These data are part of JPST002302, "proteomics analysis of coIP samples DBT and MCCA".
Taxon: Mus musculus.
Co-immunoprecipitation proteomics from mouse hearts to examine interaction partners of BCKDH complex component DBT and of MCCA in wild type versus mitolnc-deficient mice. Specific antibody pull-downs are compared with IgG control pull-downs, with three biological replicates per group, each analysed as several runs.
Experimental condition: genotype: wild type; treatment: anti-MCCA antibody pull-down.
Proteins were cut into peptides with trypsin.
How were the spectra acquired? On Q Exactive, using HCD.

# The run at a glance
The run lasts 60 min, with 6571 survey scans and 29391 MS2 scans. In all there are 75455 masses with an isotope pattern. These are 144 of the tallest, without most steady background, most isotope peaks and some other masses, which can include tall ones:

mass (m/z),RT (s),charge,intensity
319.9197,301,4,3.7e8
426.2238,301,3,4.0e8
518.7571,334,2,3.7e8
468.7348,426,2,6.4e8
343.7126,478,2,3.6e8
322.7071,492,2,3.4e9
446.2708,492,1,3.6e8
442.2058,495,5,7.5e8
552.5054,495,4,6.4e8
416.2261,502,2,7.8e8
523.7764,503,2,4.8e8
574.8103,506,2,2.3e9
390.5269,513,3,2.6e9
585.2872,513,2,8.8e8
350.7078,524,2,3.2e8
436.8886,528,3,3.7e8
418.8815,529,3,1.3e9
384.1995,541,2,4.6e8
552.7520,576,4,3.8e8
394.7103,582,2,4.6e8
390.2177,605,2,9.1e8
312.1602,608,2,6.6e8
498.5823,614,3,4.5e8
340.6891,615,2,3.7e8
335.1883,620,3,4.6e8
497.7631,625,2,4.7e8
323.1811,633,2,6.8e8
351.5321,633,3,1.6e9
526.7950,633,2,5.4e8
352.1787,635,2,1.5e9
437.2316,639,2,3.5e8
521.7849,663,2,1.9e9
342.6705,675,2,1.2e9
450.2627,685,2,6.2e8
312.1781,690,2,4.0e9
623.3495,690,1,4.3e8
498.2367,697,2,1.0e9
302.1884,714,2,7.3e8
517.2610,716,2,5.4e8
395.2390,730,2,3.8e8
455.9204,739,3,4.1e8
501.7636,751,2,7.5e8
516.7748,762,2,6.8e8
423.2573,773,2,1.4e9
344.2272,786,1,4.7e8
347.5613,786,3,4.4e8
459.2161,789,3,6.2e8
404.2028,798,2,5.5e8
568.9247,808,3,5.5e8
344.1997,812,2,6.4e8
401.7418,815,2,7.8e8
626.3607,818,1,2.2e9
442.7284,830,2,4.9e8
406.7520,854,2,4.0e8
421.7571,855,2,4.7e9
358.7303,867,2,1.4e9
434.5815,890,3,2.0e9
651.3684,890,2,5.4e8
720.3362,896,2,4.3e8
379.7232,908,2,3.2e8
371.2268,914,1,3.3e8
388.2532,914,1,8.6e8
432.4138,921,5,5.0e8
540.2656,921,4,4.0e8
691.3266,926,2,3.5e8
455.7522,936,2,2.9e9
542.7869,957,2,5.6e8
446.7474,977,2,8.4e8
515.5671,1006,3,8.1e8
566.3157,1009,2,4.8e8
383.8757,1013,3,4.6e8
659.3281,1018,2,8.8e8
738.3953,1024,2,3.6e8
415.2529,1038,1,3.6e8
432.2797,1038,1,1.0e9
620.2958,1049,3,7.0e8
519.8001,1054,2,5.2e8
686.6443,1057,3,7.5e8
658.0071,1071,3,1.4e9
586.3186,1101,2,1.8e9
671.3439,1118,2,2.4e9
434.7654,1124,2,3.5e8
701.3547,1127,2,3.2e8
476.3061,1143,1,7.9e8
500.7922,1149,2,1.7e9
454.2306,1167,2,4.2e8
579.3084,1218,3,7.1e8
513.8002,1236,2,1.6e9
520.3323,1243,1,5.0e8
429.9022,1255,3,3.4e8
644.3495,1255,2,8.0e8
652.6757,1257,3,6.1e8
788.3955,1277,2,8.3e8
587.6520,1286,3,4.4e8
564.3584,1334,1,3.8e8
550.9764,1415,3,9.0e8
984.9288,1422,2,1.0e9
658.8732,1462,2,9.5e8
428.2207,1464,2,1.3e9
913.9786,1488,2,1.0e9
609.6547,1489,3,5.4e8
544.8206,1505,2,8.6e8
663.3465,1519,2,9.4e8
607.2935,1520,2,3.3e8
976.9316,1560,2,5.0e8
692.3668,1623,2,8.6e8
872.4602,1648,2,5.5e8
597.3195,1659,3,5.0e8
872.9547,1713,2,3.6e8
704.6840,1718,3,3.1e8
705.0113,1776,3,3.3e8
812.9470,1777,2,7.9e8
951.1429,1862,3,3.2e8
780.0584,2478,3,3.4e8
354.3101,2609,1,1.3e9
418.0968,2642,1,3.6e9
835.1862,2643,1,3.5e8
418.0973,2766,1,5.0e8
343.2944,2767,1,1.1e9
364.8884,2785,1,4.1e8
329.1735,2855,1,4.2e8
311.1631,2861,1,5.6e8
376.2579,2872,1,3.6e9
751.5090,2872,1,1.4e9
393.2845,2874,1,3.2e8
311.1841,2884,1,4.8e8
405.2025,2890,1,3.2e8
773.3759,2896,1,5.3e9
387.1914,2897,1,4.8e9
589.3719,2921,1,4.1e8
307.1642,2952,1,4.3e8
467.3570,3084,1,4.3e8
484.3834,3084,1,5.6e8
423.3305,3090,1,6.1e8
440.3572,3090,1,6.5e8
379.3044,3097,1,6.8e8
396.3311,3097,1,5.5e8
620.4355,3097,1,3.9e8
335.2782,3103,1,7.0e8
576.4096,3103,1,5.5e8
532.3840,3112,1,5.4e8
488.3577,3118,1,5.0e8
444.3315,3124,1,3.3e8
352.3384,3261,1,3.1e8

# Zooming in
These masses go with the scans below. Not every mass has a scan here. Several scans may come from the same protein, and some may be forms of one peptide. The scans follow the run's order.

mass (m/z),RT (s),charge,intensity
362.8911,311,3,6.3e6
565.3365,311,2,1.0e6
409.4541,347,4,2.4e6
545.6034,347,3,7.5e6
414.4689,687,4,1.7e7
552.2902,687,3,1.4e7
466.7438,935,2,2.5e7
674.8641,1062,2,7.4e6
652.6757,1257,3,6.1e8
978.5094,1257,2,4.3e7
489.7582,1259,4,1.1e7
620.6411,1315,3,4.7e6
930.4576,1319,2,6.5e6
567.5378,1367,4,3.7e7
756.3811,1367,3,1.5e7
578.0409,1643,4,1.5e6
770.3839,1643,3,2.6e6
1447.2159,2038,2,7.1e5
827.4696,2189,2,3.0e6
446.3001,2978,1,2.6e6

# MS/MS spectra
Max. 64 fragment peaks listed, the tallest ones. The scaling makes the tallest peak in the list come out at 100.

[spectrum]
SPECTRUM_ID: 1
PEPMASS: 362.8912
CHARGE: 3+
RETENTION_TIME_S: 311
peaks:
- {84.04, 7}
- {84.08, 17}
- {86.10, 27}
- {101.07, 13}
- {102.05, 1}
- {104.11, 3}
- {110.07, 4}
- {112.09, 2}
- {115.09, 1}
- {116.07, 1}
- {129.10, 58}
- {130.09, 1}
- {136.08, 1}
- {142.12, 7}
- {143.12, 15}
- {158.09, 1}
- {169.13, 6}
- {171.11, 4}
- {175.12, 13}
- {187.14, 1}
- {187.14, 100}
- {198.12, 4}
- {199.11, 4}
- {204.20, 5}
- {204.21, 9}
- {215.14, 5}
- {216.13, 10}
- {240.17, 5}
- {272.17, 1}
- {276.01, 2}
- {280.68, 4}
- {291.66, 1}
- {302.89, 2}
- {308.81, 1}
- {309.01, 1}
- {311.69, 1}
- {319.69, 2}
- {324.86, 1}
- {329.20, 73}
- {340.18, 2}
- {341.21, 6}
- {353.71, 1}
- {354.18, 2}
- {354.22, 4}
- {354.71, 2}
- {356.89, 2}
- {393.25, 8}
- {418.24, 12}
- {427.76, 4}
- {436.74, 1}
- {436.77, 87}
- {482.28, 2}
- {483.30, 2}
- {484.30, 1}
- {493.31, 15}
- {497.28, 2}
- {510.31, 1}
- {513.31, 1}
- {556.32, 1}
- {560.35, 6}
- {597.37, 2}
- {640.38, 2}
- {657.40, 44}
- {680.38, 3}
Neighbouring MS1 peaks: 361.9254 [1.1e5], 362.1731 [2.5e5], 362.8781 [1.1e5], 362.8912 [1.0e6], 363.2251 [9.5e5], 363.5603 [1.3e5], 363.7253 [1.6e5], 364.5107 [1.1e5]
Sequences that fit: {"TISKPK(me)GSVR": 0.90}
Fragment assignments: a2 (187.14); y8++ (436.77); y6++ (329.20); y6 (657.40); immonium L/I (86.10); immonium K-NH3 (84.08); y9++ (493.31); y1 (175.12); y4 (418.24); int(SK) (216.13); y7++ (393.25); y5 (560.35); b2 (215.14); int(PK(me)) (240.17); y5++ (280.68); int(SK-H2O) (198.12); y8-H2O++ (427.76); y6-NH3 (640.38); immonium R-NH3 (112.09); prec-H2O+++ (356.89); y9-H2O++ (484.30); y1-NH3 (158.09)

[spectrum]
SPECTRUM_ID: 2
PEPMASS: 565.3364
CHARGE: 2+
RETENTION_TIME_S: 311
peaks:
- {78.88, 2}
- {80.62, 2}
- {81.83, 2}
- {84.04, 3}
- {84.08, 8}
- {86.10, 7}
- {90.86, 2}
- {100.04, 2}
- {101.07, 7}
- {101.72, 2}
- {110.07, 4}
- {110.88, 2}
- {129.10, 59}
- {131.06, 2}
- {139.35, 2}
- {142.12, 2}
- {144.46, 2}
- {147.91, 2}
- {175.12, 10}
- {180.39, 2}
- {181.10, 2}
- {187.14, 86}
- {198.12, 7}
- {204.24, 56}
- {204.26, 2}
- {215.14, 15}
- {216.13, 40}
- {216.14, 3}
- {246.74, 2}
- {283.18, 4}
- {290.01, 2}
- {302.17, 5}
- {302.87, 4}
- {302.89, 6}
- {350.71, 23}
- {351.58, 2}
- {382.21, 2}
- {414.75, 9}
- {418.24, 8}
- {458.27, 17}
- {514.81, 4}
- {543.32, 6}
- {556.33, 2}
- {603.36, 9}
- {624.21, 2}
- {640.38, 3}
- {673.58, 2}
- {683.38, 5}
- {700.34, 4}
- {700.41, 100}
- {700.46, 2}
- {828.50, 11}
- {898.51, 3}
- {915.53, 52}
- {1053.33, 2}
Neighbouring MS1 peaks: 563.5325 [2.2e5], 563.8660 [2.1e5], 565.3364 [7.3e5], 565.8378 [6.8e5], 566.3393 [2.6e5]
Against scan 1, this peptide measures about 43.01 Da heavier. Recurring here: scan 1's b2, y1 and y4. Moved by the same mass, divided by the ion's charge: that scan's y5 to 603.36, y6 to 700.41, y6++ to 350.71, y7++ to 414.75, y8++ to 458.27.
Sequences that fit: {"TISKPK(cam)GSVR": 0.75}
Fragment assignments: y6 (700.41); a2 (187.14); y8 (915.53); int(SK) (216.13); y6++ (350.71); y8++ (458.27); b2 (215.14); y7 (828.50); y1 (175.12); y7++ (414.75); y5 (603.36); y4 (418.24); immonium K-NH3 (84.08); int(SK-H2O) (198.12); immonium L/I (86.10); y6-NH3 (683.38); b3 (302.17); y9++ (514.81); int(PK(cam)) (283.18); y8-NH3 (898.51); prec-H2O++ (556.33)

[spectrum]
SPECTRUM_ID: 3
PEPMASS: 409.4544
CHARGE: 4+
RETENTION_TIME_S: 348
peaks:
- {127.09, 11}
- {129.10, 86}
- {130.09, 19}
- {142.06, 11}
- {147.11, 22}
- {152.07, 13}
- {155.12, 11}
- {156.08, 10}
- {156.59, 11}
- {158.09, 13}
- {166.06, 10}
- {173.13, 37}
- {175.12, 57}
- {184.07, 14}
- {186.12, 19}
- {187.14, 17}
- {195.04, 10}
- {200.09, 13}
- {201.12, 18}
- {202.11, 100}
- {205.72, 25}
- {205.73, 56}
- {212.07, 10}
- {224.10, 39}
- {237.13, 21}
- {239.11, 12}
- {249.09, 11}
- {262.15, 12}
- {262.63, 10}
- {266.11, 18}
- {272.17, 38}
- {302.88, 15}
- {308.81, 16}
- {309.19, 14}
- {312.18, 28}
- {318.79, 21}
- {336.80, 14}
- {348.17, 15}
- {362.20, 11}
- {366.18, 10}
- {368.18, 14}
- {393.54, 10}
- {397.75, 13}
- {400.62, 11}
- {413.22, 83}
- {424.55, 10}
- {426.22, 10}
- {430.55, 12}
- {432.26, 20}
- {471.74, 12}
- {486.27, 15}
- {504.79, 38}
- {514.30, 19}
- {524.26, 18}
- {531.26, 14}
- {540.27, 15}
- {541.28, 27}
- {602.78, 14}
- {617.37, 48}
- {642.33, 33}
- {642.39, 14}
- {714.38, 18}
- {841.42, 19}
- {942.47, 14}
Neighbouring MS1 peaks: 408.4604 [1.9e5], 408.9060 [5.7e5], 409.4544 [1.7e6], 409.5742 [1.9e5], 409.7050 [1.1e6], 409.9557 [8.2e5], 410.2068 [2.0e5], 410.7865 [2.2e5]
Sequences that fit: {"NNVEVHTAQTQTHR": 0.99}
Fragment assignments: y3 (413.22); y1 (175.12); y5 (642.33); y2 (312.18); y4 (541.28); y7 (841.42); y4-NH3 (524.26); int(EVH-H2O) (348.17); y9++ (540.27); y8 (942.47); y9-H2O++ (531.26); y1-NH3 (158.09); y8++ (471.74); y2++ (156.59); y10+++ (393.54); int(EVH) (366.18); b2-NH3 (212.07); y4-NH3++ (262.63)

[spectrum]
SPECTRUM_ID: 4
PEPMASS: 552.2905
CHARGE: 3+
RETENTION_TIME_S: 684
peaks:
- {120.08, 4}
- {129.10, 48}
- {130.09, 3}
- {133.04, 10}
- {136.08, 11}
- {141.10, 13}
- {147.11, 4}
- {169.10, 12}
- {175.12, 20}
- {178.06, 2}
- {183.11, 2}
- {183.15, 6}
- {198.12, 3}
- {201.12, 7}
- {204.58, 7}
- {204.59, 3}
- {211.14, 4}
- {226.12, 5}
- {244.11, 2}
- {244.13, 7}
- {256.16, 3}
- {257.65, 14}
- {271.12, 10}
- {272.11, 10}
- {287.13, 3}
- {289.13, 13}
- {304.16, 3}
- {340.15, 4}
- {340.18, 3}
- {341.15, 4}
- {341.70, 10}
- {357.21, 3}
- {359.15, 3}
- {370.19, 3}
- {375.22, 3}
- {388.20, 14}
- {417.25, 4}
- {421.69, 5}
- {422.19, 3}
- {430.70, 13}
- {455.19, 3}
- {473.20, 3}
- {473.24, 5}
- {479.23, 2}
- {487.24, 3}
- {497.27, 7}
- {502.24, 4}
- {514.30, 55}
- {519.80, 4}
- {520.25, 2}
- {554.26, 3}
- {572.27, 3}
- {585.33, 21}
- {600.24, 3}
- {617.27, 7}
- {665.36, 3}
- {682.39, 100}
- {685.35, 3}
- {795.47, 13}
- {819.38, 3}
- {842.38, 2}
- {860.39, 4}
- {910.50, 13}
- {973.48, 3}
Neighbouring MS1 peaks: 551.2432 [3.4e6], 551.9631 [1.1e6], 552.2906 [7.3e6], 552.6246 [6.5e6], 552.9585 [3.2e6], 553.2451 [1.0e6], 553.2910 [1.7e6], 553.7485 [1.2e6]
Sequences that fit: {"C(cam)KVNN(deam)KDLPAPIER": 0.95}
Fragment assignments: y6 (682.39); y4 (514.30); y5 (585.33); y1 (175.12); y4++ (257.65); b3 (388.20); y8 (910.50); b7++ (430.70); y7 (795.47); b2 (289.13); int(PA-CO) (141.10); int(PA) (169.10); b2-NH3 (272.11); y6++ (341.70); b2-H2O (271.12); a1 (133.04); int(N(deam)K) (244.13); y4-NH3 (497.27); b5 (617.27); int(LP-CO) (183.15); b7-H2O++ (421.69); y9++ (519.80); y3 (417.25); b7 (860.39); b4 (502.24); int(LP) (211.14); b7-NH3++ (422.19); int(KDL) (357.21); y2 (304.16); b8++ (487.24); int(NN(deam)KD) (473.20); y6-NH3 (665.36); b3-H2O (370.19); int(N(deam)KD) (359.15); int(PIE) (340.18); b5-NH3 (600.24); y2-NH3 (287.13); b8 (973.48); b7-H2O (842.38)

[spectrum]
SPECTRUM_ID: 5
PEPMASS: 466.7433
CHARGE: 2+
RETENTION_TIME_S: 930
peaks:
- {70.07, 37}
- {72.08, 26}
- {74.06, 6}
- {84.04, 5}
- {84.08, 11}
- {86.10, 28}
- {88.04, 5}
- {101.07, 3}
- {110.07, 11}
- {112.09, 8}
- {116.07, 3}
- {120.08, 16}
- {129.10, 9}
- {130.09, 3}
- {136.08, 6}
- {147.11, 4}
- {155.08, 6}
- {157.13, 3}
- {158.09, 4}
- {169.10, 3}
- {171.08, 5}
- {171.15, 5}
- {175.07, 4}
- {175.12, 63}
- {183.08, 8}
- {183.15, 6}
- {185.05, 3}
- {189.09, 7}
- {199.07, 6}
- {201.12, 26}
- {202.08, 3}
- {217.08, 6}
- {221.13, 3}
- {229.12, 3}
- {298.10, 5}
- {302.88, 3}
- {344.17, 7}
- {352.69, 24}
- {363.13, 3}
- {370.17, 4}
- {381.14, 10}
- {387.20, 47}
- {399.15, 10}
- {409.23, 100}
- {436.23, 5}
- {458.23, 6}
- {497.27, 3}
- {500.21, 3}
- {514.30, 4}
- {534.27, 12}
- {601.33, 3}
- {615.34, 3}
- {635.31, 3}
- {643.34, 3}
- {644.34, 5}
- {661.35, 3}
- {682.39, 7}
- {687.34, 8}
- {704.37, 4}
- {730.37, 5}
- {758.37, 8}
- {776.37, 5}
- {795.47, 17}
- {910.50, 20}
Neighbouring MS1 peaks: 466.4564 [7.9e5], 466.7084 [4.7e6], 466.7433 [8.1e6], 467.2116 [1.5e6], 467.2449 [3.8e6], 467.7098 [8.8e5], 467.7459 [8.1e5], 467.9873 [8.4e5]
Sequences that fit: no reliable match

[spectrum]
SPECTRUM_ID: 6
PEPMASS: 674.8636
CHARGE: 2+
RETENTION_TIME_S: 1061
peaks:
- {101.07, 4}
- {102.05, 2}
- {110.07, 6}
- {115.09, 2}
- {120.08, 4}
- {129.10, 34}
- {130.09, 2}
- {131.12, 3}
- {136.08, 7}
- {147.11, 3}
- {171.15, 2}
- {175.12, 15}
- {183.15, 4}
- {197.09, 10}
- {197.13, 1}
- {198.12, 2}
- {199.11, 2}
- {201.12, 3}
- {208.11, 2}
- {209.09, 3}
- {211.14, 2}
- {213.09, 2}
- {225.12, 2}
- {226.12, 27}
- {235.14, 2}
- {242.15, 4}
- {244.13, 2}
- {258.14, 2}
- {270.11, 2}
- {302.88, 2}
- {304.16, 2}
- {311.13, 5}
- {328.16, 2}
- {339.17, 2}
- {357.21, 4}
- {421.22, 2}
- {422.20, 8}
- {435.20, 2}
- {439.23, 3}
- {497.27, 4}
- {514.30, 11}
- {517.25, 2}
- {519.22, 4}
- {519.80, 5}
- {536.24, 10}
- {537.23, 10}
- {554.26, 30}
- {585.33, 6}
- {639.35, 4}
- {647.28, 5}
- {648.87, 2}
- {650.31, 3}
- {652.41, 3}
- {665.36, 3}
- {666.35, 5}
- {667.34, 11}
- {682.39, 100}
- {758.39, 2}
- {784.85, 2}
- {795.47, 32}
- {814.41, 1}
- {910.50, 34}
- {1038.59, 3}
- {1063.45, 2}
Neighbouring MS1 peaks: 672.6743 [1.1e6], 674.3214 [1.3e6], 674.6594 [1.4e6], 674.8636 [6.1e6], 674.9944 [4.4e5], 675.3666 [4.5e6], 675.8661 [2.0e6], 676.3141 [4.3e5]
Compared with scan 4, this peptide measures about 306.14 Da lighter. Recurring here: scan 4's y1, y2, y4, y5, y6, y7, y8 and y9++. Shifted by that mass: that scan's b5 to 311.13 (b3 here), b7 to 554.26 (b5 here), b8 to 667.34 (b6 here).
Sequences that fit: {"VN(-nh3)NKDLPAPIER": 0.65, "VNN(-nh3)KDLPAPIER": 0.10}
The site of the modification is ambiguous.
Fragment assignments (best match): y6 (682.39); y8 (910.50); y7 (795.47); b5 (554.26); y1 (175.12); b6 (667.34); y4 (514.30); b5-H2O (536.24); b2 (197.09); b5-NH3 (537.23); b4-NH3 (422.20); y5 (585.33); b3 (311.13); y9++ (519.80); prec-NH3++ (666.35); y4-NH3 (497.27); int(KDL) (357.21); int(LP-CO) (183.15); a6 (639.35); b4 (439.23); b6-NH3 (650.31); y9 (1038.59); y6-NH3 (665.36); int(LP) (211.14); b4-H2O (421.22); immonium E (102.05); int(KD) (244.13); y2 (304.16)

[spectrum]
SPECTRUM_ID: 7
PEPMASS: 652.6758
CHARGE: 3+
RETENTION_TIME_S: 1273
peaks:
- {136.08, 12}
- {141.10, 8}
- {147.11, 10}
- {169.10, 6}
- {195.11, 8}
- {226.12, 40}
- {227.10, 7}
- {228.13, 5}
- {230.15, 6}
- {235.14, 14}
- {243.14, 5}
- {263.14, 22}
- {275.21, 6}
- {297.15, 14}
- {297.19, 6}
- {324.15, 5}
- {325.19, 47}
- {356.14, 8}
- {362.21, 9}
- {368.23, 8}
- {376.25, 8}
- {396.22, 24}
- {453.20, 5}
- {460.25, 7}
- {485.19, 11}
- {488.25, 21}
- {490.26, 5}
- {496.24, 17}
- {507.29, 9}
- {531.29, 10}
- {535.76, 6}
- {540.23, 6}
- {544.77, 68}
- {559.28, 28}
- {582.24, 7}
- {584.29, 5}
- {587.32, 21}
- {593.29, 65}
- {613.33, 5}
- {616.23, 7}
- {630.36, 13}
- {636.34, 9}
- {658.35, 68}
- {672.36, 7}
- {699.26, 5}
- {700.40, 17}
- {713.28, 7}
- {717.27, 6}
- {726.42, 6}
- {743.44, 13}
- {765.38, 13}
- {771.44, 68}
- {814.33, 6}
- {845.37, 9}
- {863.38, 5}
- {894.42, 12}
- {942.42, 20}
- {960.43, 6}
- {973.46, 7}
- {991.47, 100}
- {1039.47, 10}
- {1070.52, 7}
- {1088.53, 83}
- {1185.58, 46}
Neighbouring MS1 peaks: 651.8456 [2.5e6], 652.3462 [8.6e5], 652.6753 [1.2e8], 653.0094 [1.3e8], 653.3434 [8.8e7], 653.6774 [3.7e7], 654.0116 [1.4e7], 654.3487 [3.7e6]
Sequences that fit: {"APQVYVLPPPEEEMTKK": 0.99}
Fragment assignments: y8 (991.47); y9 (1088.53); b6 (658.35); y9++ (544.77); b7 (771.44); y10++ (593.29); int(PQV) (325.19); y10 (1185.58); int(PQ) (226.12); b5 (559.28); b4 (396.22); int(VY) (263.14); int(PQVY) (488.25); int(PQVYV) (587.32); y8++ (496.24); int(PQVYVL) (700.40); b3 (297.15); int(VY-CO) (235.14); a6 (630.36); a7 (743.44); y6 (765.38); immonium Y (136.08); y7 (894.42); int(PEEE) (485.19); a5 (531.29); y1 (147.11); y4 (507.29); y5 (636.34); int(VYV) (362.21); int(PP) (195.11); a4 (368.23); a2 (141.10); int(PEE) (356.14); y3 (376.25); int(PEEEM) (616.23); int(PPEEE) (582.24); y8-H2O (973.46); int(PE) (227.10); int(PPEEEM) (713.28); y9-H2O (1070.52); int(TK) (230.15); y2 (275.21); y9-H2O++ (535.76); int(PEEEMT) (717.27); b2 (169.10); int(QV) (228.13); int(PPEE) (453.20); y10-H2O++ (584.29); y4-NH3 (490.26); int(PPE) (324.15)

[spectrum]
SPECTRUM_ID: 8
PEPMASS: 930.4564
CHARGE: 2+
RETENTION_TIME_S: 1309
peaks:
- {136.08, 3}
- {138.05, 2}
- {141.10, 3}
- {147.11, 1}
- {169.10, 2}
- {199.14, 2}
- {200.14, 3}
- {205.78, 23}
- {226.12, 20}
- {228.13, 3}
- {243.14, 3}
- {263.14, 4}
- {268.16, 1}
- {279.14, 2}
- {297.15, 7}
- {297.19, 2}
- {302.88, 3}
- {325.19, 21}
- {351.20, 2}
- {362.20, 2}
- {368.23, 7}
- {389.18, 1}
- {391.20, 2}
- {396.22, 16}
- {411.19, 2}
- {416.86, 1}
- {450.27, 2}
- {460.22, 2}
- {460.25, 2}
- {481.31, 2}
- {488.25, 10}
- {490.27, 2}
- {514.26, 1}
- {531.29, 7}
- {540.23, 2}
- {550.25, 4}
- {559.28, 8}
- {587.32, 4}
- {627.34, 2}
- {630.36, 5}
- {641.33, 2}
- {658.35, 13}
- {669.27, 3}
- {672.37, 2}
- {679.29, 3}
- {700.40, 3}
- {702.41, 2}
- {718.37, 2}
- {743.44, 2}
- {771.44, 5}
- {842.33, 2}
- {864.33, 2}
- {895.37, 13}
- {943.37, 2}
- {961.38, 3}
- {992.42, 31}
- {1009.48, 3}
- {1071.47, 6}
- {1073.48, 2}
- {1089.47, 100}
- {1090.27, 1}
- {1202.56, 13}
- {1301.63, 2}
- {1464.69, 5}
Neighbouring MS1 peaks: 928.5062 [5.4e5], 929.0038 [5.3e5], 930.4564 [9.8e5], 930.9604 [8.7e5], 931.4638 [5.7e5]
Relative to scan 7, the neutral mass is about 96.11 Da lighter. Shared peaks include scan 7's b2, b3, b4, b5, b6, b7 and y1. Moved by the same mass: that scan's y4 to 411.19 (y3 here), y5 to 540.23 (y4 here), y6 to 669.27 (y5 here), y8 to 895.37 (y7 here), y9 to 992.42 (y8 here).
Sequences that fit: {"APQVYVLPPPEEEM(diox)TK": 0.90}
Fragment assignments: y9 (1089.47); y8 (992.42); int(PQV) (325.19); int(PQ) (226.12); b4 (396.22); y7 (895.37); b6 (658.35); y10 (1202.56); int(PQVY) (488.25); b5 (559.28); b3 (297.15); a5 (531.29); a4 (368.23); y9-H2O (1071.47); a6 (630.36); y12 (1464.69); b7 (771.44); int(PPPEE) (550.25); int(PQVYV) (587.32); int(VY) (263.14); a2 (141.10); int(PQVYVL) (700.40); int(PPPEEE) (679.29); int(QV-CO) (200.14); y5 (669.27); immonium Y (136.08); int(QV) (228.13); y4 (540.23); int(QVY) (391.20); y11 (1301.63); b2 (169.10); a7 (743.44); y3 (411.19); b6-NH3 (641.33); int(VYV) (362.20); b3-H2O (279.14); int(QVYV) (490.27); y1 (147.11)

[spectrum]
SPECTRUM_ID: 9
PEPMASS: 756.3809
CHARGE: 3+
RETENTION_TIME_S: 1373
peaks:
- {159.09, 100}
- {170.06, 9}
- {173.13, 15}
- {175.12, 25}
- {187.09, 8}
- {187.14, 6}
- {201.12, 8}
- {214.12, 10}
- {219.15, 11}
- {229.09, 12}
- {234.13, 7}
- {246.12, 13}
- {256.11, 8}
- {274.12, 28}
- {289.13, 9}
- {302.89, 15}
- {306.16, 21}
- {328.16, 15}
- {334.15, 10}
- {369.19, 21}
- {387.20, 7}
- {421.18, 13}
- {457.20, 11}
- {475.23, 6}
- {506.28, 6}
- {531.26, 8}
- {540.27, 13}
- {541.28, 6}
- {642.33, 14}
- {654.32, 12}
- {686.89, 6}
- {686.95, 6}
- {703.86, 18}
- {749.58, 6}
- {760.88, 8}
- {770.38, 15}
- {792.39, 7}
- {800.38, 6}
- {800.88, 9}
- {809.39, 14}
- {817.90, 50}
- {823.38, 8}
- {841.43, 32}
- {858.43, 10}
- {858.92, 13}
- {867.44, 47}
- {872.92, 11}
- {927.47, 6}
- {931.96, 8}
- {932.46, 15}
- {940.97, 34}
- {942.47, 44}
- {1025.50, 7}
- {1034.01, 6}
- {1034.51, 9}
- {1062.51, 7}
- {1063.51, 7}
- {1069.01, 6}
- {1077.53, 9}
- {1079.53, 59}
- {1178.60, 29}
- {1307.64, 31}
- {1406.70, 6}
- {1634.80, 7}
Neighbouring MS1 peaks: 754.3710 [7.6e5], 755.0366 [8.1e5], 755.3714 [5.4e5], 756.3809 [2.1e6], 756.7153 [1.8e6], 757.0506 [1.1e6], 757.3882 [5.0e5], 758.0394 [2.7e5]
Against scan 3, the neutral mass is about 632.33 Da heavier. The peaks in common include that scan's y1, y4, y5, y7, y8 and y9++.
Sequences that fit: {"ISWFVNNVEVHTAQTQTHR": 0.99}
Fragment assignments: immonium W (159.09); y9 (1079.53); y14++ (817.90); y15++ (867.44); y8 (942.47); y16++ (940.97); y7 (841.43); y11 (1307.64); y10 (1178.60); int(SW) (274.12); y1 (175.12); b3-H2O (369.19); int(WF-CO) (306.16); y12++ (703.86); y6 (770.38); y16-NH3++ (932.46); a2 (173.13); int(VNN) (328.16); y5 (642.33); y14-NH3++ (809.39); int(SWF) (421.18); int(SW-CO) (246.12); y9++ (540.27); y15-NH3++ (858.92); int(NN) (229.09); y11++ (654.32); int(NNVE) (457.20); int(WF) (334.15); int(VN) (214.12); y15-H2O++ (858.43); y18++ (1077.53); y17++ isotope (1034.51); y9-H2O++ (531.26); y16-H2O++ (931.96); b2 (201.12); y13++ (760.88); int(SW-H2O) (256.11); y9-NH3 isotope (1063.51); b3 (387.20); y9-NH3 (1062.51); y14 (1634.80); y17-NH3++ (1025.50); y17++ (1034.01); y12 (1406.70); y18-NH3++ (1069.01); y4 (541.28); int(FVNN) (475.23)

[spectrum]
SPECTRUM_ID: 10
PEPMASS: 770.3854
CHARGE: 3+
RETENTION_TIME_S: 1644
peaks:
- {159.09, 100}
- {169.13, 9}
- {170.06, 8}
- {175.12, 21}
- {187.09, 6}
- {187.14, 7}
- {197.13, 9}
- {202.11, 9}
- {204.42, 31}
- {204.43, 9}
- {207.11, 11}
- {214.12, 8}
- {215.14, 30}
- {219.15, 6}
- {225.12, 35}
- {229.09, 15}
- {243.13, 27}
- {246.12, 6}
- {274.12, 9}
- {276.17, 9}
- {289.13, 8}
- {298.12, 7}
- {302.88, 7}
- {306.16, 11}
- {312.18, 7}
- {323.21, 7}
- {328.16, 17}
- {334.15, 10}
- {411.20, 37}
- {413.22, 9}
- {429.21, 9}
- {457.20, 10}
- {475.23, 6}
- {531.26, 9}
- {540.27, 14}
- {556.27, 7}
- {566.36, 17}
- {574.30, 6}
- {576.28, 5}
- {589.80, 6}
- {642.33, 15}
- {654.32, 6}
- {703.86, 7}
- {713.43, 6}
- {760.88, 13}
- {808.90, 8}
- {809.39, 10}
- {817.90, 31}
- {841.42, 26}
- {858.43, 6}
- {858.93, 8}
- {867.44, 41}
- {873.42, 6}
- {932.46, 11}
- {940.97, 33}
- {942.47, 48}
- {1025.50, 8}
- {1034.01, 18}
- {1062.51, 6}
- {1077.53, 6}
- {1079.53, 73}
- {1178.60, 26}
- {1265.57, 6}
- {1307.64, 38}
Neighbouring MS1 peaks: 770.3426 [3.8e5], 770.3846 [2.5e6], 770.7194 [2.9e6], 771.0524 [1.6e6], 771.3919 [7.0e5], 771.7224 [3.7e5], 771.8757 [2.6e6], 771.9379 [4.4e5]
Relative to scan 9, the neutral mass is about 42.01 Da heavier. Shared peaks include that scan's y11++, y12++, y13++, y14++, y15++, y16++, y17++ and y18++. Shifted by that mass: that scan's b2 to 243.13, b3 to 429.21.
Sequences that fit: {"(ac)-ISWFVNNVEVHTAQTQTHR": 0.85}
Fragment assignments: immonium W (159.09); y9 (1079.53); y8 (942.47); y15++ (867.44); y11 (1307.64); b3-H2O (411.20); b2-H2O (225.12); y16++ (940.97); y14++ (817.90); a2 (215.14); b2 (243.13); y7 (841.42); y10 (1178.60); y1 (175.12); y17++ (1034.01); int(VNN) (328.16); int(NN) (229.09); y5 (642.33); y9++ (540.27); y13++ (760.88); y16-NH3++ (932.46); int(WF-CO) (306.16); int(WF) (334.15); y14-NH3++ (809.39); int(NNVE) (457.20); y9-H2O++ (531.26); int(SW) (274.12); b3 (429.21); y3 (413.22); y15-NH3++ (858.93); y17-NH3++ (1025.50); int(VN) (214.12); y14-H2O++ (808.90); y2 (312.18); y12++ (703.86); y15-H2O++ (858.43); int(SW-CO) (246.12); y18++ (1077.53); y10++ (589.80); y9-NH3 (1062.51); int(FVNN) (475.23); y11++ (654.32); b4 (576.28)

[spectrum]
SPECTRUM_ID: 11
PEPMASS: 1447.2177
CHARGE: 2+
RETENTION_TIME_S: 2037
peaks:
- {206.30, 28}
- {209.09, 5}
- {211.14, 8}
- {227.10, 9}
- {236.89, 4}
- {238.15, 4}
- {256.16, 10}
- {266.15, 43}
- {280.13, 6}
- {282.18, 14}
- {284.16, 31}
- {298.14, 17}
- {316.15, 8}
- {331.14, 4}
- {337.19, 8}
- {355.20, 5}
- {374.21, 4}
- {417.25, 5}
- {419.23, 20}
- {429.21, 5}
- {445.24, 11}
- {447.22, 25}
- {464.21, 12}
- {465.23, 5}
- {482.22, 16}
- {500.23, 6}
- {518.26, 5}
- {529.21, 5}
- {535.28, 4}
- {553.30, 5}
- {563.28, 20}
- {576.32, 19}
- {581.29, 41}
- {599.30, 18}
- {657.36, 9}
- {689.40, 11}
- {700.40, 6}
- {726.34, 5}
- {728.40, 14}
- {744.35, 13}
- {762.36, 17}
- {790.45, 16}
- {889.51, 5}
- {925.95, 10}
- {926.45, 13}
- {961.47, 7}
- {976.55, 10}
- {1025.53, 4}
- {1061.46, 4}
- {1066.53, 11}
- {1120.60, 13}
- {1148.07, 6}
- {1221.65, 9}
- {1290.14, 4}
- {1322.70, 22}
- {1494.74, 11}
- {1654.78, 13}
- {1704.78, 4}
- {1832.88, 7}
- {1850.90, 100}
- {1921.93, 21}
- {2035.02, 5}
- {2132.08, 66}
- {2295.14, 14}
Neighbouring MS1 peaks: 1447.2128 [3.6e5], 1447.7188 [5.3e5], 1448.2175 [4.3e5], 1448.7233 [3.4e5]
Sequences that fit: {"(ac)-TTAPSVYPLAPVC(cam)GDTTGSSVTLGC(cam)LVK": 0.80}
Fragment assignments: y18 (1850.90); y21 (2132.08); int(PSV-H2O) (266.15); b6-H2O (581.29); int(PSV) (284.16); int(PSVY) (447.22); y13 (1322.70); y19 (1921.93); y5 (576.32); b6 (599.30); b7 (762.36); b3-H2O (298.14); b5-H2O (482.22); y7 (790.45); int(PLA) (282.18); y22 (2295.14); b7-H2O (744.35); y11 (1120.60); y18++ isotope (926.45); y16 (1654.78); int(YPLA) (445.24); y21++ (1066.53); y15 (1494.74); y6 (689.40); y9 (976.55); y18++ (925.95); b2-H2O (227.10); int(PSVYPL) (657.36); y12 (1221.65); int(PL) (211.14); b3 (316.15); y19++ (961.47); y18-H2O (1832.88); y22++ (1148.07); b5 (500.23); y20 (2035.02); int(APSV) (355.20); int(PVC(cam)GD) (529.21); y8 (889.51); b10-H2O (1025.53); int(YPL) (374.21); int(LGC(cam)) (331.14)

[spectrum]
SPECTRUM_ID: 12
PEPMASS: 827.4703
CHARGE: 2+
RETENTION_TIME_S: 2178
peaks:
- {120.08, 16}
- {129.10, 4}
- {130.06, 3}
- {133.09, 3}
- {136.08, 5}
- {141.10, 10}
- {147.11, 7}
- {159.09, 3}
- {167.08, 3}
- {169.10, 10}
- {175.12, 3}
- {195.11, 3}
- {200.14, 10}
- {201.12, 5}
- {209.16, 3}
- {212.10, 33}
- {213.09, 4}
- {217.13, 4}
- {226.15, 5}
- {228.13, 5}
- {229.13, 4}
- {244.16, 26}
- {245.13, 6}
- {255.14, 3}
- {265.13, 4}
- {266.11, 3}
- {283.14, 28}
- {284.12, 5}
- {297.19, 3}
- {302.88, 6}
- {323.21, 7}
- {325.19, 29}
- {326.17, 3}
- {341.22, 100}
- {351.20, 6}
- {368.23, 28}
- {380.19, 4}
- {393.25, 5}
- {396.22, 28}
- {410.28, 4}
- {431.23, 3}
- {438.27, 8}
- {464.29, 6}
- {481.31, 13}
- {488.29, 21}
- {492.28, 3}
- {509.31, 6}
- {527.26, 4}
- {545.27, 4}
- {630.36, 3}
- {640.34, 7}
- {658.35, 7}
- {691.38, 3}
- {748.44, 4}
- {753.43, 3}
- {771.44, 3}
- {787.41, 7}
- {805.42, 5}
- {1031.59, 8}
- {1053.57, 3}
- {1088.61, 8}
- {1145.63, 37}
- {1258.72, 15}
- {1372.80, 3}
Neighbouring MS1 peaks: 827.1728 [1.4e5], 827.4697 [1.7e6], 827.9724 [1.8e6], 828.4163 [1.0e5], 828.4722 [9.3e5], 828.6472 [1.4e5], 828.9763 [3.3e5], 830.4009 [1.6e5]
Sequences that fit: {"APNLLGGPSVFIFPPK": 0.99}
Fragment assignments: y3 (341.22); y11 (1145.63); int(PN) (212.10); int(PNL) (325.19); a4 (368.23); b3 (283.14); b4 (396.22); y2 (244.16); y4 (488.29); immonium F (120.08); y12 (1258.72); a5 (481.31); int(NL-CO) (200.14); a2 (141.10); b2 (169.10); y10 (1088.61); int(PNLL) (438.27); y9 (1031.59); y3-H2O (323.21); y1 (147.11); b5 (509.31); int(FP) (245.13); int(NL) (228.13); y2-H2O (226.15); b3-H2O (265.13); y1-H2O (129.10); y6 (748.44); int(FP-CO) (217.13); b5-NH3 (492.28); a3 (255.14); int(PSVFIF) (691.38); b3-NH3 (266.11); int(PSVF) (431.23); b11 (1053.57); int(PP) (195.11)

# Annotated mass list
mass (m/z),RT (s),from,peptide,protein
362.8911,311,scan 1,TISKPK(me)GSVR,Ighg2a (or a close relative)
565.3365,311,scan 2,TISKPK(cam)GSVR (uncertain),"Ighg2a (or a close relative), if the peptide is right"
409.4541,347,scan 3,NNVEVHTAQTQTHR,Ighg2a (or a close relative)
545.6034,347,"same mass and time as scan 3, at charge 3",NNVEVHTAQTQTHR,Ighg2a (or a close relative)
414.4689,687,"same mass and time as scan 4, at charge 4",C(cam)KVNN(deam)KDLPAPIER,Ighg2a (or a close relative)
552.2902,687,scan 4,C(cam)KVNN(deam)KDLPAPIER,Ighg2a (or a close relative)
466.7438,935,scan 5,unknown,-
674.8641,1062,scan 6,VN(-nh3)NKDLPAPIER (uncertain),"Ighg2a (or a close relative), if the peptide is right"
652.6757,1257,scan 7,APQVYVLPPPEEEMTKK,Ighg2a (or a close relative)
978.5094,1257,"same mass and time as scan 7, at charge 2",APQVYVLPPPEEEMTKK,Ighg2a (or a close relative)
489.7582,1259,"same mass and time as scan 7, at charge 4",APQVYVLPPPEEEMTKK,Ighg2a (or a close relative)
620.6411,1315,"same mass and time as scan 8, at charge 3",APQVYVLPPPEEEM(diox)TK,Ighg2a (or a close relative)
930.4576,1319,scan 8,APQVYVLPPPEEEM(diox)TK,Ighg2a (or a close relative)
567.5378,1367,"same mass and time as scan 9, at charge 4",ISWFVNNVEVHTAQTQTHR,Ighg2a (or a close relative)
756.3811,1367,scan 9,ISWFVNNVEVHTAQTQTHR,Ighg2a (or a close relative)
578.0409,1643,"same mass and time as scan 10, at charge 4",(ac)-ISWFVNNVEVHTAQTQTHR,Ighg2a (or a close relative)
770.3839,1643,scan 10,(ac)-ISWFVNNVEVHTAQTQTHR,Ighg2a (or a close relative)
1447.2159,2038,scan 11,(ac)-TTAPSVYPLAPVC(cam)GDTTGSSVTLGC(cam)LVK (uncertain),"Ighg2a (or a close relative), if the peptide is right"
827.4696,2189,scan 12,APNLLGGPSVFIFPPK,Ighg2a (or a close relative)
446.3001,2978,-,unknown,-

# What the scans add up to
- Scans 1, 3, 4, 7, 8, 9, 10 and 12: 7 peptides of Immunoglobulin heavy constant gamma 2A (Ighg2a, P01865). These scans cover residues 113-128, 157-175 and 203-243 of its 398 residues. Each could also come from a close relative. Scans 2, 6 and 11 may belong here too.